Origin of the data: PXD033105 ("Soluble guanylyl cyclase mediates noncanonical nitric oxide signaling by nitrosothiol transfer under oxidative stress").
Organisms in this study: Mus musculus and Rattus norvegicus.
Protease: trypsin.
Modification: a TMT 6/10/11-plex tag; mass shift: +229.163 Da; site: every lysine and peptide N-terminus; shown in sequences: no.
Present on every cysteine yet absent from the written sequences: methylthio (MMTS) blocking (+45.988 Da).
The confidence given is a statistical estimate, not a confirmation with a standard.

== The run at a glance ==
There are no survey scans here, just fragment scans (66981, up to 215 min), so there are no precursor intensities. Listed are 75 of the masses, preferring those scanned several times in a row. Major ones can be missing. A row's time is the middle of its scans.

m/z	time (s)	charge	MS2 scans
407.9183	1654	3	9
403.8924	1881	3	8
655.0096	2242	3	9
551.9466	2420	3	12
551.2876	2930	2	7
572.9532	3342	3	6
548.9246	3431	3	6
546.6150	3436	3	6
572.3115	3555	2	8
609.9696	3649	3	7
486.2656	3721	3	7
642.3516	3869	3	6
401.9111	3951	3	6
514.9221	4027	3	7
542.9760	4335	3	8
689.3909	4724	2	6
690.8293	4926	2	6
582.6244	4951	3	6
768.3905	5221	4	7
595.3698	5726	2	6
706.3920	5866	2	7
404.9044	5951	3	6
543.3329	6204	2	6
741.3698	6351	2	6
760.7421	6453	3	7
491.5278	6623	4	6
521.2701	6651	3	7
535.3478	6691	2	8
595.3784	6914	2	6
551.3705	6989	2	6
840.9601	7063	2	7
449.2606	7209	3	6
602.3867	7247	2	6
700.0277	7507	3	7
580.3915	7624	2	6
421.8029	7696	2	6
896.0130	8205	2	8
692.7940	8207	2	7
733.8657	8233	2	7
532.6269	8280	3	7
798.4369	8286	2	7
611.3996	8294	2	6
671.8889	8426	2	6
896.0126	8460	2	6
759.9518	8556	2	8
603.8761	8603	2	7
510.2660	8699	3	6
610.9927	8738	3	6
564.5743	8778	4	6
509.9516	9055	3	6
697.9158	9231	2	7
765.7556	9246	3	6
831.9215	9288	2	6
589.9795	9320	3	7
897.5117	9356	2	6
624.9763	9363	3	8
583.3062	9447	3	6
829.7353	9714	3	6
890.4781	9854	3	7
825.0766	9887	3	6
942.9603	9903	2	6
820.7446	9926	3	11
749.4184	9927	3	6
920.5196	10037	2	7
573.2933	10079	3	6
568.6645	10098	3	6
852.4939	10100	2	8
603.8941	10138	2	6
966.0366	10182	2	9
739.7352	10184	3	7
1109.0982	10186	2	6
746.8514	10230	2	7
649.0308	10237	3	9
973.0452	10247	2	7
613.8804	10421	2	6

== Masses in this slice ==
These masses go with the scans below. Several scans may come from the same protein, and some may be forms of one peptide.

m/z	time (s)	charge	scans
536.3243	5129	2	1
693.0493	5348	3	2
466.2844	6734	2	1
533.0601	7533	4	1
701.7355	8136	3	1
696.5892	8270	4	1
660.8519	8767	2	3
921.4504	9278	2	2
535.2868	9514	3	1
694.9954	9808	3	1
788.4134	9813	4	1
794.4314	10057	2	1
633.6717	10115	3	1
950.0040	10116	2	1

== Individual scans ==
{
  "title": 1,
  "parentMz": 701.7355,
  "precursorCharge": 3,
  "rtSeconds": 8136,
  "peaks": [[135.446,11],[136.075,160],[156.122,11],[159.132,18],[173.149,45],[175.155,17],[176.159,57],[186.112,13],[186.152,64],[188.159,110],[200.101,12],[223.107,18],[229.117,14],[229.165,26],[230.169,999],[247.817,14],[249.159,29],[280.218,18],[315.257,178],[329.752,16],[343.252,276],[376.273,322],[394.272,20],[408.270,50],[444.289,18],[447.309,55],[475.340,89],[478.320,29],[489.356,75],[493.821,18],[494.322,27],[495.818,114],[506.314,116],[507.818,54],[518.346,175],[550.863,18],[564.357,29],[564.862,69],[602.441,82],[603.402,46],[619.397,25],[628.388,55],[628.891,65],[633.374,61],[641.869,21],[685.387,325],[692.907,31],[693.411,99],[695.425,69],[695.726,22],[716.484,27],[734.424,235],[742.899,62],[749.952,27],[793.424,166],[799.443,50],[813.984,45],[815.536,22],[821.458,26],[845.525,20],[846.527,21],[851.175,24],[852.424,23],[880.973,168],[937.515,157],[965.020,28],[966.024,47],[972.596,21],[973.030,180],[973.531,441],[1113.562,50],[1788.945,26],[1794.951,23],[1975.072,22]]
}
Matched peaks:
- 376.273: y_1 +K
- 447.309: y_2 +A
- 518.346: y_3 +A
- 633.374: y_4 +D
- 495.818: y_5(2+) +K
- 641.869: y_7(2+) +YE
- 685.387: y_8(2+) +S
- 742.899: y_9(2+) +D
- 799.443: y_10(2+) +I
- 880.973: y_11(2+) +Y
- 343.252: b_1 +L
- 506.314: b_2 +Y
- 619.397: b_3 +I
- 734.424: b_4 +D
- 821.458: b_5 +S
- 1113.562: b_7 +YE
- 793.424: b_9(2+) +KD
- 315.257: a_1
- 478.320: a_2
- 695.726: parent-H2O(3+)
- 229.117: int ID
- 136.075: Y immonium
- 230.169: whole tag
Interpretation: LYIDSYEKDAAK (confidence 99%)
From: Phosphoglucomutase-1 (Pgm1, P38652, Rattus norvegicus)
Probable co-eluting peptide: KVEAQLQELQVK (3+, m/z 700.77): y_2 475.340, y_3 603.402, y_4 716.484, b_3 815.536, y_5 845.525

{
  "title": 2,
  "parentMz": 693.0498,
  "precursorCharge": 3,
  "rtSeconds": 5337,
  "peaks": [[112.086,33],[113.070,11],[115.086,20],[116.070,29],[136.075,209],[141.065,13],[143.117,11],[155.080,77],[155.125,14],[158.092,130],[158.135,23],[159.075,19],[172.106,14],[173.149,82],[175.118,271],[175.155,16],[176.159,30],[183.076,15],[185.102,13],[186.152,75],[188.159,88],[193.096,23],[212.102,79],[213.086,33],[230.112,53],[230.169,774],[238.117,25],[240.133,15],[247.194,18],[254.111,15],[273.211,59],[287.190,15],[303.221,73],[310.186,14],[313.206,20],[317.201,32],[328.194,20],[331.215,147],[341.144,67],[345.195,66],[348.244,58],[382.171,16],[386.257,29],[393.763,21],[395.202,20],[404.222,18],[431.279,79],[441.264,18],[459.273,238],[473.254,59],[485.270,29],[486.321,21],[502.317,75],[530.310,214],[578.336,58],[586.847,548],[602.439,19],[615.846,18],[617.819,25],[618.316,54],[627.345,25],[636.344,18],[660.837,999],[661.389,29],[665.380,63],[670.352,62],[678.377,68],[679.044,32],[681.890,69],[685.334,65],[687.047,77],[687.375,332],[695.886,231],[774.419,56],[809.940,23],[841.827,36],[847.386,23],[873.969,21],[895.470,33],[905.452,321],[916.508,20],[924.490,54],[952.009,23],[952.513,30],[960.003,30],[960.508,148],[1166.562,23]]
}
Matched peaks:
- 175.118: y_1 +R
- 687.375: y_7
- 586.847: y_9(2+) +QK
- 774.419: y_12(2+) +YPD
- 809.940: y_13(2+) +A
- 873.969: y_14(2+) +Q
- 331.215: b_1 +T
- 459.273: b_2 +Q
- 530.310: b_3 +A
- 905.452: b_6 +YPD
- 695.886: b_8(2+) +QK
- 895.470: b_13(2+)
- 952.009: b_14(2+) +L
- 158.092: y_1-NH3
- 328.194: y_3-NH3
- 670.352: y_7-NH3
- 578.336: y_9-NH3(2+)
- 441.264: b_2-H2O
- 303.221: a_1
- 431.279: a_2
- 502.317: a_3
- 687.047: parent-H2O(3+)
- 141.065: int GT-H2O
- 155.080: int PG
- 159.075: int GT
- 213.086: int PD
- 341.144: int PDQ
- 486.321: int QK
- 112.086: R-NH3 immonium
- 136.075: Y immonium
- 230.169: whole tag
- 952.513: b_14(2+) 13C
Interpretation: TQAYPDQKPGTSGLR (confidence 99%)
From: Phosphoglucomutase-1 (Pgm1, P38652, Rattus norvegicus)

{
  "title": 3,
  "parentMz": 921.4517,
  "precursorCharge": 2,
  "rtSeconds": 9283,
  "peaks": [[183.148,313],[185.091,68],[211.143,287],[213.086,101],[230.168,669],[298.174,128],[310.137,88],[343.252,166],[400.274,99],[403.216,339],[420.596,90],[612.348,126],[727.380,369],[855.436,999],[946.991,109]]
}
Matched peaks:
- 403.216: y_4
- 343.252: b_1 +L
- 400.274: b_2 +G
- 612.348: b_4 +PD
- 727.380: b_5 +D
- 855.436: b_6 +Q
- 183.148: int PL-CO
- 185.091: int SP
- 211.143: int PL
- 213.086: int PD
- 298.174: int SPL
- 310.137: int PPD
- 230.168: whole tag
Interpretation: LGPDDQPPDTSSPLSS (confidence 90%)
From: Distal membrane-arm assembly complex protein 2 (Dmac2, Q5I0I4, Rattus norvegicus)

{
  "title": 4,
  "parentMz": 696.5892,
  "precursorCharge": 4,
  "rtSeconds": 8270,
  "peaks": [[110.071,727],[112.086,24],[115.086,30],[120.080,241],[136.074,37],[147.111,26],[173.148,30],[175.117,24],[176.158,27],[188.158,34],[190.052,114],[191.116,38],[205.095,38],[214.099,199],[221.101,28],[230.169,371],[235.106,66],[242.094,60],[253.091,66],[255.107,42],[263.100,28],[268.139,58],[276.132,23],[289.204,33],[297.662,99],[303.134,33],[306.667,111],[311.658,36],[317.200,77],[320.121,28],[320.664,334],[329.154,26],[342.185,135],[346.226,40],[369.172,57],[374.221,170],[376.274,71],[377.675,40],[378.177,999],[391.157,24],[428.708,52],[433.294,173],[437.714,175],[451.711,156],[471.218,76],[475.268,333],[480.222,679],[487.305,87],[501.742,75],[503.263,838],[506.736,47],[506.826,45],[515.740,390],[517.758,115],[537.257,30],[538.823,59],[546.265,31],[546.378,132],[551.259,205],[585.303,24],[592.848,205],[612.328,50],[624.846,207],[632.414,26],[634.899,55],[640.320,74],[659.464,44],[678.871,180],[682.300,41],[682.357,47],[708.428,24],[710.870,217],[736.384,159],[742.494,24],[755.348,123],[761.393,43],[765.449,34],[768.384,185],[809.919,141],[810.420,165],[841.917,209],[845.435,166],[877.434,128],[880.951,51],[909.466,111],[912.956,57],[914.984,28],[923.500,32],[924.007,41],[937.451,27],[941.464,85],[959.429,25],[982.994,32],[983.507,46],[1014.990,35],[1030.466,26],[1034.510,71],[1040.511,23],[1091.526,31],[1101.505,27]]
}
Matched peaks:
- 376.274: y_1 +K
- 433.294: y_2 +G
- 546.378: y_3 +L
- 659.464: y_4 +I
- 538.823: y_7(2+) +RNM[+15.9949]
- 624.846: y_9(2+) +GD
- 682.357: y_10(2+) +D
- 710.870: y_11(2+) +G
- 768.384: y_12(2+) +D
- 841.917: y_13(2+) +F
- 877.434: y_14(2+) +A
- 912.956: y_15(2+) +A
- 941.464: y_16(2+) +G
- 1014.990: y_17(2+) +F
- 317.200: b_1 +S
- 374.221: b_2 +G
- 503.263: b_3 +E
- 640.320: b_4 +H
- 320.664: b_4(2+)
- 755.348: b_5 +D
- 378.177: b_5(2+)
- 451.711: b_6(2+) +F
- 959.429: b_7 +G
- 480.222: b_7(2+)
- 1030.466: b_8 +A
- 515.740: b_8(2+)
- 1101.505: b_9 +A
- 551.259: b_9(2+)
- 682.300: b_11(2+) +FD
- 742.494: y_5-CH4SO
- 506.826: y_7-CH4SO(2+)
- 592.848: y_9-CH4SO(2+)
- 678.871: y_11-CH4SO(2+)
- 736.384: y_12-CH4SO(2+)
- 809.919: y_13-CH4SO(2+)
- 845.435: y_14-CH4SO(2+)
- 880.951: y_15-CH4SO(2+)
- 909.466: y_16-CH4SO(2+)
- 982.994: y_17-CH4SO(2+)
- 311.658: b_4-H2O(2+)
- 369.172: b_5-H2O(2+)
- 471.218: b_7-H2O(2+)
- 506.736: b_8-H2O(2+)
- 289.204: a_1
- 346.226: a_2
- 475.268: a_3
- 612.328: a_4
- 205.095: int FG
- 235.106: int DF-CO
- 253.091: int HD
- 263.100: int DF
- 276.132: int FGA
- 320.121: int DFG
- 329.154: int GDR
- 391.157: int DFGA
- 110.071: H immonium
- 112.086: R-NH3 immonium
- 120.080: F immonium
- 230.169: whole tag
- 810.420: y_13-CH4SO(2+) 13C
Interpretation: SGEHDFGAAFDGDGDRNM[+15.9949]ILGK (confidence 99%)
From: Phosphoglucomutase-1 (Pgm1, P38652, Rattus norvegicus)

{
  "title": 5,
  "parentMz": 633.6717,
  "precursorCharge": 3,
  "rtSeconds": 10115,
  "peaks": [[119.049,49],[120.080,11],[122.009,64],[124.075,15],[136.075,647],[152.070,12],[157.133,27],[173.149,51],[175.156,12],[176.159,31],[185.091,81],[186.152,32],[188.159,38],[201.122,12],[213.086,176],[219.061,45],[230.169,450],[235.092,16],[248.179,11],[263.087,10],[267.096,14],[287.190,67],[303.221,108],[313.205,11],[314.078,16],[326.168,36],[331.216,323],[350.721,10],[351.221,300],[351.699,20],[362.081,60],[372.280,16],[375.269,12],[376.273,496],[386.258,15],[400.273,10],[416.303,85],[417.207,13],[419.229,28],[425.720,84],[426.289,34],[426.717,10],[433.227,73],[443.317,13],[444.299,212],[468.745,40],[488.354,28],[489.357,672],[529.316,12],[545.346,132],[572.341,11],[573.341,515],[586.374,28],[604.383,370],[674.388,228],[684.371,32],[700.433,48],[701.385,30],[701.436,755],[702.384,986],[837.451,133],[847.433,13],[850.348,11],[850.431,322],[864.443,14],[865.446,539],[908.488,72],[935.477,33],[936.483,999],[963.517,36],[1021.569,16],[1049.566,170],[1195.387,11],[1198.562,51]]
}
Matched peaks:
- 376.273: y_1 +K
- 489.357: y_2 +L
- 604.383: y_3 +D
- 701.436: y_4 +P
- 351.221: y_4(2+)
- 850.431: y_5 +C
- 425.720: y_5(2+)
- 963.517: y_6 +I
- 331.216: b_1 +T
- 444.299: b_2 +I
- 573.341: b_3 +E
- 702.384: b_4 +E
- 865.446: b_5 +Y
- 936.483: b_6 +A
- 1049.566: b_7 +I
- 1198.562: b_8 +C
- 586.374: y_3-H2O
- 417.207: y_5-NH3(2+)
- 426.289: b_2-H2O
- 684.371: b_4-H2O
- 847.433: b_5-H2O
- 303.221: a_1
- 416.303: a_2
- 545.346: a_3
- 674.388: a_4
- 837.451: a_5
- 908.488: a_6
- 1021.569: a_7
- 185.091: int PD-CO
- 213.086: int PD
- 235.092: int IC-CO
- 263.087: int IC
- 326.168: int PDL
- 362.081: int CPD
- 136.075: Y immonium
- 230.169: whole tag
Interpretation: TIEEYAICPDLK (confidence 99%)
From: Phosphoglucomutase-1 (Pgm1, P38652, Rattus norvegicus)

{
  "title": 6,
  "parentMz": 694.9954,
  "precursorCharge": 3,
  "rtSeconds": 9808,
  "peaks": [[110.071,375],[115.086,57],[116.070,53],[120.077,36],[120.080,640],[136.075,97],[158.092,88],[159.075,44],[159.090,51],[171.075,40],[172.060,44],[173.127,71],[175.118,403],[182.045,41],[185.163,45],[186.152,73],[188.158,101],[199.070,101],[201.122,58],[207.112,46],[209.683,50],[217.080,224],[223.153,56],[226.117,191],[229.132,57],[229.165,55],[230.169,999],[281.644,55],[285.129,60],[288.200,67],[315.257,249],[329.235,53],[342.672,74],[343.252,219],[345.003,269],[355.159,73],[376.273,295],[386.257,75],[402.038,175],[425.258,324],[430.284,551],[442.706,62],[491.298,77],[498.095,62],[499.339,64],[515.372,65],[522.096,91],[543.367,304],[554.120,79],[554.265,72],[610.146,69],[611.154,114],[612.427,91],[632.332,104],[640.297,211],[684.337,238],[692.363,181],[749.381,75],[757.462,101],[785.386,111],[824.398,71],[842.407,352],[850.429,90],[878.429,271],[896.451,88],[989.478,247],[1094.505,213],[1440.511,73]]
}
Matched peaks:
- 175.118: y_1 +R
- 288.200: y_2 +I
- 425.258: y_3 +H
- 684.337: y_6 +GSD
- 342.672: y_6(2+)
- 785.386: y_7 +T
- 842.407: y_8 +G
- 989.478: y_9 +F
- 343.252: b_1 +L
- 430.284: b_2 +S
- 543.367: b_3 +L
- 692.363: b_4 +C
- 749.381: b_5 +G
- 878.429: b_6 +E
- 1094.505: b_8 +ES
- 158.092: y_1-NH3
- 824.398: y_8-H2O
- 315.257: a_1
- 515.372: a_3
- 850.429: a_6
- 159.075: int GT
- 173.127: int SL-CO
- 199.070: int ES-H2O
- 201.122: int SL
- 217.080: int ES
- 110.071: H immonium
- 120.080: F immonium
- 230.169: whole tag
Interpretation: LSLCGEESFGTGSDHIR (confidence 99%)
From: Phosphoglucomutase-1 (Pgm1, P38652, Rattus norvegicus)

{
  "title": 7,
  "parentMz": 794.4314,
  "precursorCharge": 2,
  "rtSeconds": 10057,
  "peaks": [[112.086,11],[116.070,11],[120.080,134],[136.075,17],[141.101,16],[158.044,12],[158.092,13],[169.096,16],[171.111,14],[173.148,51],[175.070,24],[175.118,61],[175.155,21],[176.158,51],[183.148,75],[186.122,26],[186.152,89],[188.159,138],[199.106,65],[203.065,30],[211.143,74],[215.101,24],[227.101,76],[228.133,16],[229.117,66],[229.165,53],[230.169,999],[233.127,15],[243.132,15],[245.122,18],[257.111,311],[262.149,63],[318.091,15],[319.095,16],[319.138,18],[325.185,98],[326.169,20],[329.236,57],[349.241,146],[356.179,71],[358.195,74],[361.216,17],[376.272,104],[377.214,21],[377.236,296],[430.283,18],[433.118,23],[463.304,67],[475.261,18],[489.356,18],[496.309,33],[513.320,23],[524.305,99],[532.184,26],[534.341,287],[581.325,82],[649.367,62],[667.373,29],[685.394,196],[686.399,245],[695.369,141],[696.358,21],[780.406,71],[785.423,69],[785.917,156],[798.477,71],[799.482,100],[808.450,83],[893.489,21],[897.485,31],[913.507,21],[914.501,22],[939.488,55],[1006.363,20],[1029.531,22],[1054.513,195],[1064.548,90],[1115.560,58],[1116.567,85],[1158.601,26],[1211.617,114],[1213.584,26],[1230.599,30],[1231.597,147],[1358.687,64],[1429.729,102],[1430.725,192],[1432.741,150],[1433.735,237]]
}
Matched peaks:
- 376.272: y_1 +K
- 463.304: y_2 +S
- 534.341: y_3 +A
- 649.367: y_4 +D
- 780.406: y_5 +M
- 893.489: y_6 +L
- 1064.548: y_8 +GN
- 1211.617: y_9 +F
- 377.236: b_1 +F
- 524.305: b_2 +F
- 581.325: b_3 +G
- 695.369: b_4 +N
- 808.450: b_5 +L
- 939.488: b_6 +M
- 1054.513: b_7 +D
- 349.241: a_1
- 496.309: a_2
- 667.373: a_4
- 785.423: parent-H2O(2+)
- 785.917: parent-NH3(2+)
- 319.138: int FGN
- 120.080: F immonium
- 230.169: whole tag
Interpretation: FFGNLMDASK (confidence 99%)
From: Phosphoglucomutase-1 (Pgm1, P38652, Rattus norvegicus)

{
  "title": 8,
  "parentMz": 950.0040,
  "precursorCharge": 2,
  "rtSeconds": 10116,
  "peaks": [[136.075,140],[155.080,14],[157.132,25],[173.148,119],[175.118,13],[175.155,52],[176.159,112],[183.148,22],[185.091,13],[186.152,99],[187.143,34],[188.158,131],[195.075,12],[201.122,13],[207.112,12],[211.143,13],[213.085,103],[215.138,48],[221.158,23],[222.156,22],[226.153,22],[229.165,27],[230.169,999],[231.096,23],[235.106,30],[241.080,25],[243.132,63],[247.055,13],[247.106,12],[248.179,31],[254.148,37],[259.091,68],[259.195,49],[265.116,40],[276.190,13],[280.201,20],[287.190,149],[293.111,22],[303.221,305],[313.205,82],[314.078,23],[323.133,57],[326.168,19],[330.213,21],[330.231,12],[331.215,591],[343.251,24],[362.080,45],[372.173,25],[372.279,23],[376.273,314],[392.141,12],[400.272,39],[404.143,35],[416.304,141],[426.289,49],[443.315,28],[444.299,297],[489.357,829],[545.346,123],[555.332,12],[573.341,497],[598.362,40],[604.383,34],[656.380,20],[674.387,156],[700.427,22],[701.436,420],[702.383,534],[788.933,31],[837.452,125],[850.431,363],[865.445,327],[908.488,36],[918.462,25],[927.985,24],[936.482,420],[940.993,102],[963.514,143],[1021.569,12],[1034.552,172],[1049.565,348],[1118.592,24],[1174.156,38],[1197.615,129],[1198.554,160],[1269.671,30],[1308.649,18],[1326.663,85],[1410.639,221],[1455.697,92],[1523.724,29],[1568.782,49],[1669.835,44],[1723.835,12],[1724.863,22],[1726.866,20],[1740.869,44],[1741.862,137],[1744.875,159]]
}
Same neutral mass as scan 5, in a different charge state and at about the same time. Recurring here: that scan's b_7, b_8, y_1, y_2, y_3, y_4, y_5 and y_6.
Matched peaks:
- 376.273: y_1 +K
- 489.357: y_2 +L
- 604.383: y_3 +D
- 701.436: y_4 +P
- 850.431: y_5 +C
- 963.514: y_6 +I
- 1034.552: y_7 +A
- 1197.615: y_8 +Y
- 1326.663: y_9 +E
- 1455.697: y_10 +E
- 1568.782: y_11 +I
- 331.215: b_1 +T
- 444.299: b_2 +I
- 573.341: b_3 +E
- 702.383: b_4 +E
- 865.445: b_5 +Y
- 936.482: b_6 +A
- 1049.565: b_7 +I
- 1198.554: b_8 +C
- 1410.639: b_10 +PD
- 1523.724: b_11 +L
- 1308.649: y_9-H2O
- 426.289: b_2-H2O
- 555.332: b_3-H2O
- 303.221: a_1
- 416.304: a_2
- 545.346: a_3
- 674.387: a_4
- 837.452: a_5
- 908.488: a_6
- 1021.569: a_7
- 940.993: parent-H2O(2+)
- 185.091: int PD-CO
- 207.112: int YA-CO
- 213.085: int PD
- 215.138: int IE-CO
- 231.096: int EE-CO
- 235.106: int YA
- 241.080: int EE-H2O
- 243.132: int IE
- 247.055: int CP
- 259.091: int EE
- 265.116: int EY-CO
- 293.111: int EY
- 326.168: int PDL
- 362.080: int CPD
- 372.173: int IEE
- 136.075: Y immonium
- 230.169: whole tag
Interpretation: TIEEYAICPDLK (confidence 99%)
From: Phosphoglucomutase-1 (Pgm1, P38652, Rattus norvegicus)

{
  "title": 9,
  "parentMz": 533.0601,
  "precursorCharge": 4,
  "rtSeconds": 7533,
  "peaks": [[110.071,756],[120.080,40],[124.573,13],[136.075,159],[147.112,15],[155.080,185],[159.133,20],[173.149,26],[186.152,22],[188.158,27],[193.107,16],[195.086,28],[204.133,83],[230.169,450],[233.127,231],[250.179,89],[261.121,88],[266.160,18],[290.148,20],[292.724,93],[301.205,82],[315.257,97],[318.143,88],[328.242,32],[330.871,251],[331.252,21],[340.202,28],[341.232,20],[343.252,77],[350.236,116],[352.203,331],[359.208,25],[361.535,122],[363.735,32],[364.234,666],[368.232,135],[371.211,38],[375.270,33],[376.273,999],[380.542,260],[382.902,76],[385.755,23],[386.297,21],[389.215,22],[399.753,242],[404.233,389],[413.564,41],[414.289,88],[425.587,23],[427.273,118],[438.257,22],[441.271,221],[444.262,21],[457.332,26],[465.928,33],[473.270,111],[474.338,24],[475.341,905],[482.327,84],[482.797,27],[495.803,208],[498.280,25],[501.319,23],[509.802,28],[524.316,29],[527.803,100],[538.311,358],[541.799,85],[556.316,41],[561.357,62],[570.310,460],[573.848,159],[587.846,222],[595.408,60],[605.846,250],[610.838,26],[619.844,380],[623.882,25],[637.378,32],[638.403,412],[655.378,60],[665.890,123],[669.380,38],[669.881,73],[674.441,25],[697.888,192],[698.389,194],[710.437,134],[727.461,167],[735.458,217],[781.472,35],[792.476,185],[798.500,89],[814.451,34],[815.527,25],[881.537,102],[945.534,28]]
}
Matched peaks:
- 376.273: y_1 +K
- 475.341: y_2 +V
- 638.403: y_3 +Y
- 735.458: y_4 +P
- 368.232: y_4(2+)
- 792.476: y_5 +G
- 524.316: y_8(2+) +GVV
- 343.252: b_1 +I
- 250.179: b_2(2+) +R
- 727.461: b_4 +ID
- 364.234: b_4(2+)
- 798.500: b_5 +A
- 399.753: b_5(2+)
- 945.534: b_6 +M[+15.9949]
- 473.270: b_6(2+)
- 541.799: b_7(2+) +H
- 361.535: b_7(3+)
- 570.310: b_8(2+) +G
- 380.542: b_8(3+)
- 619.844: b_9(2+) +V
- 413.564: b_9(3+)
- 669.380: b_10(2+) +V
- 697.888: b_11(2+) +G
- 457.332: y_2-H2O
- 482.327: b_2-NH3
- 595.408: b_3-NH3
- 710.437: b_4-NH3
- 781.472: b_5-NH3
- 881.537: b_6-CH4SO
- 610.838: b_9-H2O(2+)
- 315.257: a_1
- 155.080: int GP
- 195.086: int HG
- 233.127: int PY-CO
- 261.121: int PY
- 318.143: int GPY
- 110.071: H immonium
- 136.075: Y immonium
- 230.169: whole tag
- 698.389: b_11(2+) 13C
Interpretation: IRIDAM[+15.9949]HGVVGPYVK (confidence 99%)
From: Phosphoglucomutase-1 (Pgm1, P38652, Rattus norvegicus)

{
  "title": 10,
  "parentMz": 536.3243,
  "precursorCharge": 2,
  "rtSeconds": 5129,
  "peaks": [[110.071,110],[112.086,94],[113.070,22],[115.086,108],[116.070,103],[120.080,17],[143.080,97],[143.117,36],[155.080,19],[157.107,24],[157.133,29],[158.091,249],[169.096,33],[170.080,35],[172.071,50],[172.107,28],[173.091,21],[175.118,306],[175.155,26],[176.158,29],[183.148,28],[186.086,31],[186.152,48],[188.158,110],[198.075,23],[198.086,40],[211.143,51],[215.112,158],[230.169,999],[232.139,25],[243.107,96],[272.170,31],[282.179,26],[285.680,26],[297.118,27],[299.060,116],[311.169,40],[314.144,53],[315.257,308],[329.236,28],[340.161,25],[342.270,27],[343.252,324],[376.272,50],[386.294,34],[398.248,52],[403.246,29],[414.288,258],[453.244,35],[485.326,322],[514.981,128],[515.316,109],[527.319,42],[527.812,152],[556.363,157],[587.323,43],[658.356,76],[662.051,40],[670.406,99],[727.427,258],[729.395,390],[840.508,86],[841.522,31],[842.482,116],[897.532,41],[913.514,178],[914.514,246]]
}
Matched peaks:
- 175.118: y_1 +R
- 232.139: y_2 +G
- 587.323: y_6
- 658.356: y_7 +A
- 729.395: y_8 +A
- 343.252: b_1 +I
- 414.288: b_2 +A
- 485.326: b_3 +A
- 556.363: b_4 +A
- 670.406: b_5 +N
- 727.427: b_6 +G
- 840.508: b_7 +I
- 897.532: b_8 +G
- 157.107: y_1-H2O
- 158.091: y_1-NH3
- 215.112: y_2-NH3
- 315.257: a_1
- 386.294: a_2
- 527.319: parent-H2O(2+)
- 527.812: parent-NH3(2+)
- 115.086: int AA-CO
- 143.080: int AA
- 172.071: int NG
- 186.086: int AN
- 243.107: int ANG
- 314.144: int AANG
- 112.086: R-NH3 immonium
- 230.169: whole tag
Interpretation: IAAANGIGR (confidence 99%)
From: Phosphoglucomutase-1 (Pgm1, P38652, Rattus norvegicus)

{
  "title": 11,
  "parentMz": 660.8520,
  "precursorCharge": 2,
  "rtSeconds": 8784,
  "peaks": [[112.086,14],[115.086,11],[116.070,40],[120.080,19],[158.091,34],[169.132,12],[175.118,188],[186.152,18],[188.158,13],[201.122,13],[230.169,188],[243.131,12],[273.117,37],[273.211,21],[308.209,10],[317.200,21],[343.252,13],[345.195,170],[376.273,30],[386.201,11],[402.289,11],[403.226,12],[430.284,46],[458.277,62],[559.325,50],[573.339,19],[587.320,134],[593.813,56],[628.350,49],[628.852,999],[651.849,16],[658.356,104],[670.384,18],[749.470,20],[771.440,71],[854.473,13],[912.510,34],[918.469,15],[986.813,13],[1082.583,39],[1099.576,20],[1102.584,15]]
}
Matched peaks:
- 175.118: y_1 +R
- 403.226: y_3 +LD
- 345.195: b_1 +D
- 458.277: b_2 +L
- 587.320: b_3 +E
- 658.356: b_4 +A
- 771.440: b_5 +L
- 918.469: b_6 +M[+15.9949]
- 158.091: y_1-NH3
- 273.117: y_2-NH3
- 386.201: y_3-NH3
- 670.384: y_6-CH4SO
- 912.510: y_8-CH4SO
- 854.473: b_6-CH4SO
- 1082.583: b_8-CH4SO
- 317.200: a_1
- 430.284: a_2
- 559.325: a_3
- 628.852: parent-CH4SO(2+)
- 651.849: parent-H2O(2+)
- 112.086: R-NH3 immonium
- 230.169: whole tag
Interpretation: DLEALM[+15.9949]LDR (confidence 99%)
From: Phosphoglucomutase-1 (Pgm1, P38652, Rattus norvegicus)

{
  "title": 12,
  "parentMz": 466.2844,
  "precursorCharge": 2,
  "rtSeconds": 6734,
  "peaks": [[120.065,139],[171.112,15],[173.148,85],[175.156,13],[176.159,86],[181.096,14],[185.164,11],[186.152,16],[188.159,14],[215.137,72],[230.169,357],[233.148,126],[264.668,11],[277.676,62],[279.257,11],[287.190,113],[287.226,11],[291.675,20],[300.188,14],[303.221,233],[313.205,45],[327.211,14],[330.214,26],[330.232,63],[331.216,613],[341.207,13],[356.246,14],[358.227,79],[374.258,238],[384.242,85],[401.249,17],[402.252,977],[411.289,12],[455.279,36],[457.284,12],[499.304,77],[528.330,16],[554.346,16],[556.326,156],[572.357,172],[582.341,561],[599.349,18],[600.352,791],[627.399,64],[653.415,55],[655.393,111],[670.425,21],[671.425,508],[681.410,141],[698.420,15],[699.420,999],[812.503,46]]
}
Matched peaks:
- 120.065: y_1 +T
- 233.148: y_2 +I
- 331.216: b_1 +T
- 402.252: b_2 +A
- 499.304: b_3 +P
- 600.352: b_4 +T
- 699.420: b_5 +V
- 812.503: b_6 +I
- 215.137: y_2-H2O
- 384.242: b_2-H2O
- 582.341: b_4-H2O
- 681.410: b_5-H2O
- 303.221: a_1
- 374.258: a_2
- 572.357: a_4
- 671.425: a_5
- 230.169: whole tag
Interpretation: TAPTVIT (confidence 99%)
From: Phosphoglucomutase-1 (Pgm1, P38652, Rattus norvegicus)

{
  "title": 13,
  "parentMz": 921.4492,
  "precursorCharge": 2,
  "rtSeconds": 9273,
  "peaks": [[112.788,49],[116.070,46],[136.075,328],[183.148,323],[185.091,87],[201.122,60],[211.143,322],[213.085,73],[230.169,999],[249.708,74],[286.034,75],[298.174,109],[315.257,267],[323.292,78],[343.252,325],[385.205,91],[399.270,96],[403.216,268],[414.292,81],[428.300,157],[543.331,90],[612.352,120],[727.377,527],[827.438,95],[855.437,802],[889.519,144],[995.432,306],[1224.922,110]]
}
The same precursor as scan 3 and at about the same time. The peaks in common include that scan's b_1, b_4, b_5, b_6 and y_4.
Matched peaks:
- 403.216: y_4
- 343.252: b_1 +L
- 612.352: b_4 +GPD
- 727.377: b_5 +D
- 855.437: b_6 +Q
- 385.205: y_4-H2O
- 315.257: a_1
- 827.438: a_6
- 298.174: int SPL
- 230.169: whole tag
Interpretation: LGPDDQPPDTSSPLSS (confidence 90%)
From: Distal membrane-arm assembly complex protein 2 (Dmac2, Q5I0I4, Rattus norvegicus)

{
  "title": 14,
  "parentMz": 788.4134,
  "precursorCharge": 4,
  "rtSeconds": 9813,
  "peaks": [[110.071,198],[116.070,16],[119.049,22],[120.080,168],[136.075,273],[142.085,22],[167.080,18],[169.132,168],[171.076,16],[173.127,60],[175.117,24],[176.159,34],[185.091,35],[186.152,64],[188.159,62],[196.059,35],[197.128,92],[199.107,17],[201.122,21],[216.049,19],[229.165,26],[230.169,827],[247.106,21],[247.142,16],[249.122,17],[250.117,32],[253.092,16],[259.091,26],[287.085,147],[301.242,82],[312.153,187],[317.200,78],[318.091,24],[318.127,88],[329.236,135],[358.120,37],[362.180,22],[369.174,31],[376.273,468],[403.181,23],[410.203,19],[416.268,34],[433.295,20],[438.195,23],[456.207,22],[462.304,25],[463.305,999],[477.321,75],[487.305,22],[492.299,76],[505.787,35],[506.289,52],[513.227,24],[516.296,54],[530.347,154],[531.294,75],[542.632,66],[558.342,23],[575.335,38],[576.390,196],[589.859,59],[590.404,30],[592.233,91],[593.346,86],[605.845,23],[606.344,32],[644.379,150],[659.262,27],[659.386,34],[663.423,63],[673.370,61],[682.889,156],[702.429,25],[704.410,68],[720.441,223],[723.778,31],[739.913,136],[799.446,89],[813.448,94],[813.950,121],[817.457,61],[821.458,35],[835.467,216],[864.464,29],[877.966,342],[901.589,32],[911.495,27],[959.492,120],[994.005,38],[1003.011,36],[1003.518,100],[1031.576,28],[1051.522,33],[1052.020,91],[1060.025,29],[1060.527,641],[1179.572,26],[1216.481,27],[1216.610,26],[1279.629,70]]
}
Matched peaks:
- 376.273: y_1 +K
- 463.305: y_2 +S
- 576.390: y_3 +I
- 663.423: y_4 +S
- 720.441: y_5 +G
- 835.467: y_6 +D
- 1031.576: y_8 +PV
- 516.296: y_8(2+)
- 329.236: b_1 +V
- 492.299: b_2 +Y
- 593.346: b_3 +T
- 821.458: b_5 +VE
- 589.859: b_6(2+) +K
- 682.889: b_8(2+) +AD
- 739.913: b_9(2+) +N
- 813.448: b_10(2+) +F
- 877.966: b_11(2+) +E
- 959.492: b_12(2+) +Y
- 1003.011: b_13(2+) +S
- 1060.527: b_14(2+) +D
- 702.429: y_5-H2O
- 817.457: y_6-H2O
- 1216.610: y_10-NH3
- 575.335: b_3-H2O
- 994.005: b_13-H2O(2+)
- 1051.522: b_14-H2O(2+)
- 1052.020: b_14-NH3(2+)
- 301.242: a_1
- 169.132: int PV-CO
- 173.127: int TV-CO
- 197.128: int PV
- 201.122: int TV
- 312.153: int DPV
- 369.174: int PVDG
- 456.207: int PVDGS
- 487.305: int EK
- 558.342: int EKA
- 673.370: int EKAD
- 120.080: F immonium
- 136.075: Y immonium
- 230.169: whole tag
- 813.950: b_10(2+) 13C
Interpretation: VYTVEKADNFEYSDPVDGSISK (confidence 99%)
From: Phosphoglucomutase-1 (Pgm1, P38652, Rattus norvegicus)

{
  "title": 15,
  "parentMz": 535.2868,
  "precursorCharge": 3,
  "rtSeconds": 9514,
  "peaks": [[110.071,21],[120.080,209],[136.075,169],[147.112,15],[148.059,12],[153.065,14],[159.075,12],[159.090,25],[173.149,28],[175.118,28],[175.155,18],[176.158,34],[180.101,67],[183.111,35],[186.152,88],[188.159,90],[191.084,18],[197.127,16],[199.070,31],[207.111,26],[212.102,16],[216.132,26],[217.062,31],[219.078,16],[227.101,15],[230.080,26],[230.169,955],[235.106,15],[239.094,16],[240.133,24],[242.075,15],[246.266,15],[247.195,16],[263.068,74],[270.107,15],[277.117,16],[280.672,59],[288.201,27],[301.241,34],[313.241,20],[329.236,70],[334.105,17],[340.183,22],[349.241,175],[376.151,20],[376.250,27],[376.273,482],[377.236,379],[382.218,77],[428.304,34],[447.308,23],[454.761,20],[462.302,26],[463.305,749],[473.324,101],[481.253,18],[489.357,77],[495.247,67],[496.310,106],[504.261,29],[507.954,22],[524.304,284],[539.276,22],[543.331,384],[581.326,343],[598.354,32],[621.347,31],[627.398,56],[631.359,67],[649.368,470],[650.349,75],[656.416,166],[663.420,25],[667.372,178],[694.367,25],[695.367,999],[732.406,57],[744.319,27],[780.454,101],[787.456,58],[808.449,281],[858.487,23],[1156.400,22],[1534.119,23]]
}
Against scan 7, this peptide measures about 15.99 Da heavier. Recurring here: scan 7's b_1, b_2, b_3, b_4, b_5, y_1, y_2 and y_4.
Matched peaks:
- 376.273: y_1 +K
- 463.305: y_2 +S
- 649.368: y_4 +DA
- 377.236: b_1 +F
- 524.304: b_2 +F
- 581.326: b_3 +G
- 695.367: b_4 +N
- 808.449: b_5 +L
- 631.359: y_4-H2O
- 732.406: y_5-CH4SO
- 349.241: a_1
- 496.310: a_2
- 667.372: a_4
- 780.454: a_5
- 159.075: int AS
- 263.068: int M[+15.9949]D
- 334.105: int M[+15.9949]DA
- 376.151: int LM[+15.9949]D
- 120.080: F immonium
- 230.169: whole tag
Interpretation: FFGNLM[+15.9949]DASK (confidence 99%)
From: Phosphoglucomutase-1 (Pgm1, P38652, Rattus norvegicus)

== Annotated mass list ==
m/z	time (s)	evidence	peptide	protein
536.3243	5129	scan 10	IAAANGIGR	Pgm1
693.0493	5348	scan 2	TQAYPDQKPGTSGLR	Pgm1
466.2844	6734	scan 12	TAPTVIT	Pgm1
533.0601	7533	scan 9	IRIDAM[+15.9949]HGVVGPYVK	Pgm1
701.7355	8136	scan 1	LYIDSYEKDAAK	Pgm1
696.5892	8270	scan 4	SGEHDFGAAFDGDGDRNM[+15.9949]ILGK	Pgm1
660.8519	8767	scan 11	DLEALM[+15.9949]LDR	Pgm1
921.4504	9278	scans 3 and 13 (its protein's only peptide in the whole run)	LGPDDQPPDTSSPLSS	Dmac2 (rests on one peptide)
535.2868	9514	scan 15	FFGNLM[+15.9949]DASK	Pgm1
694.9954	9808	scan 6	LSLCGEESFGTGSDHIR	Pgm1
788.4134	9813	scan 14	VYTVEKADNFEYSDPVDGSISK	Pgm1
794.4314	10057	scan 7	FFGNLMDASK	Pgm1
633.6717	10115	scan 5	TIEEYAICPDLK	Pgm1
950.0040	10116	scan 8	TIEEYAICPDLK	Pgm1

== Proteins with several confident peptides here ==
- Scans 1, 2, 4, 5, 6, 7, 8, 9, 10, 11, 12, 14 and 15: 11 peptides of Phosphoglucomutase-1 (Pgm1, P38652, Rattus norvegicus). These scans cover residues 9-23, 77-85, 153-164, 220-234, 278-299, 361-387, 444-452, 465-486, 516-527 and 556-562 of its 562 residues.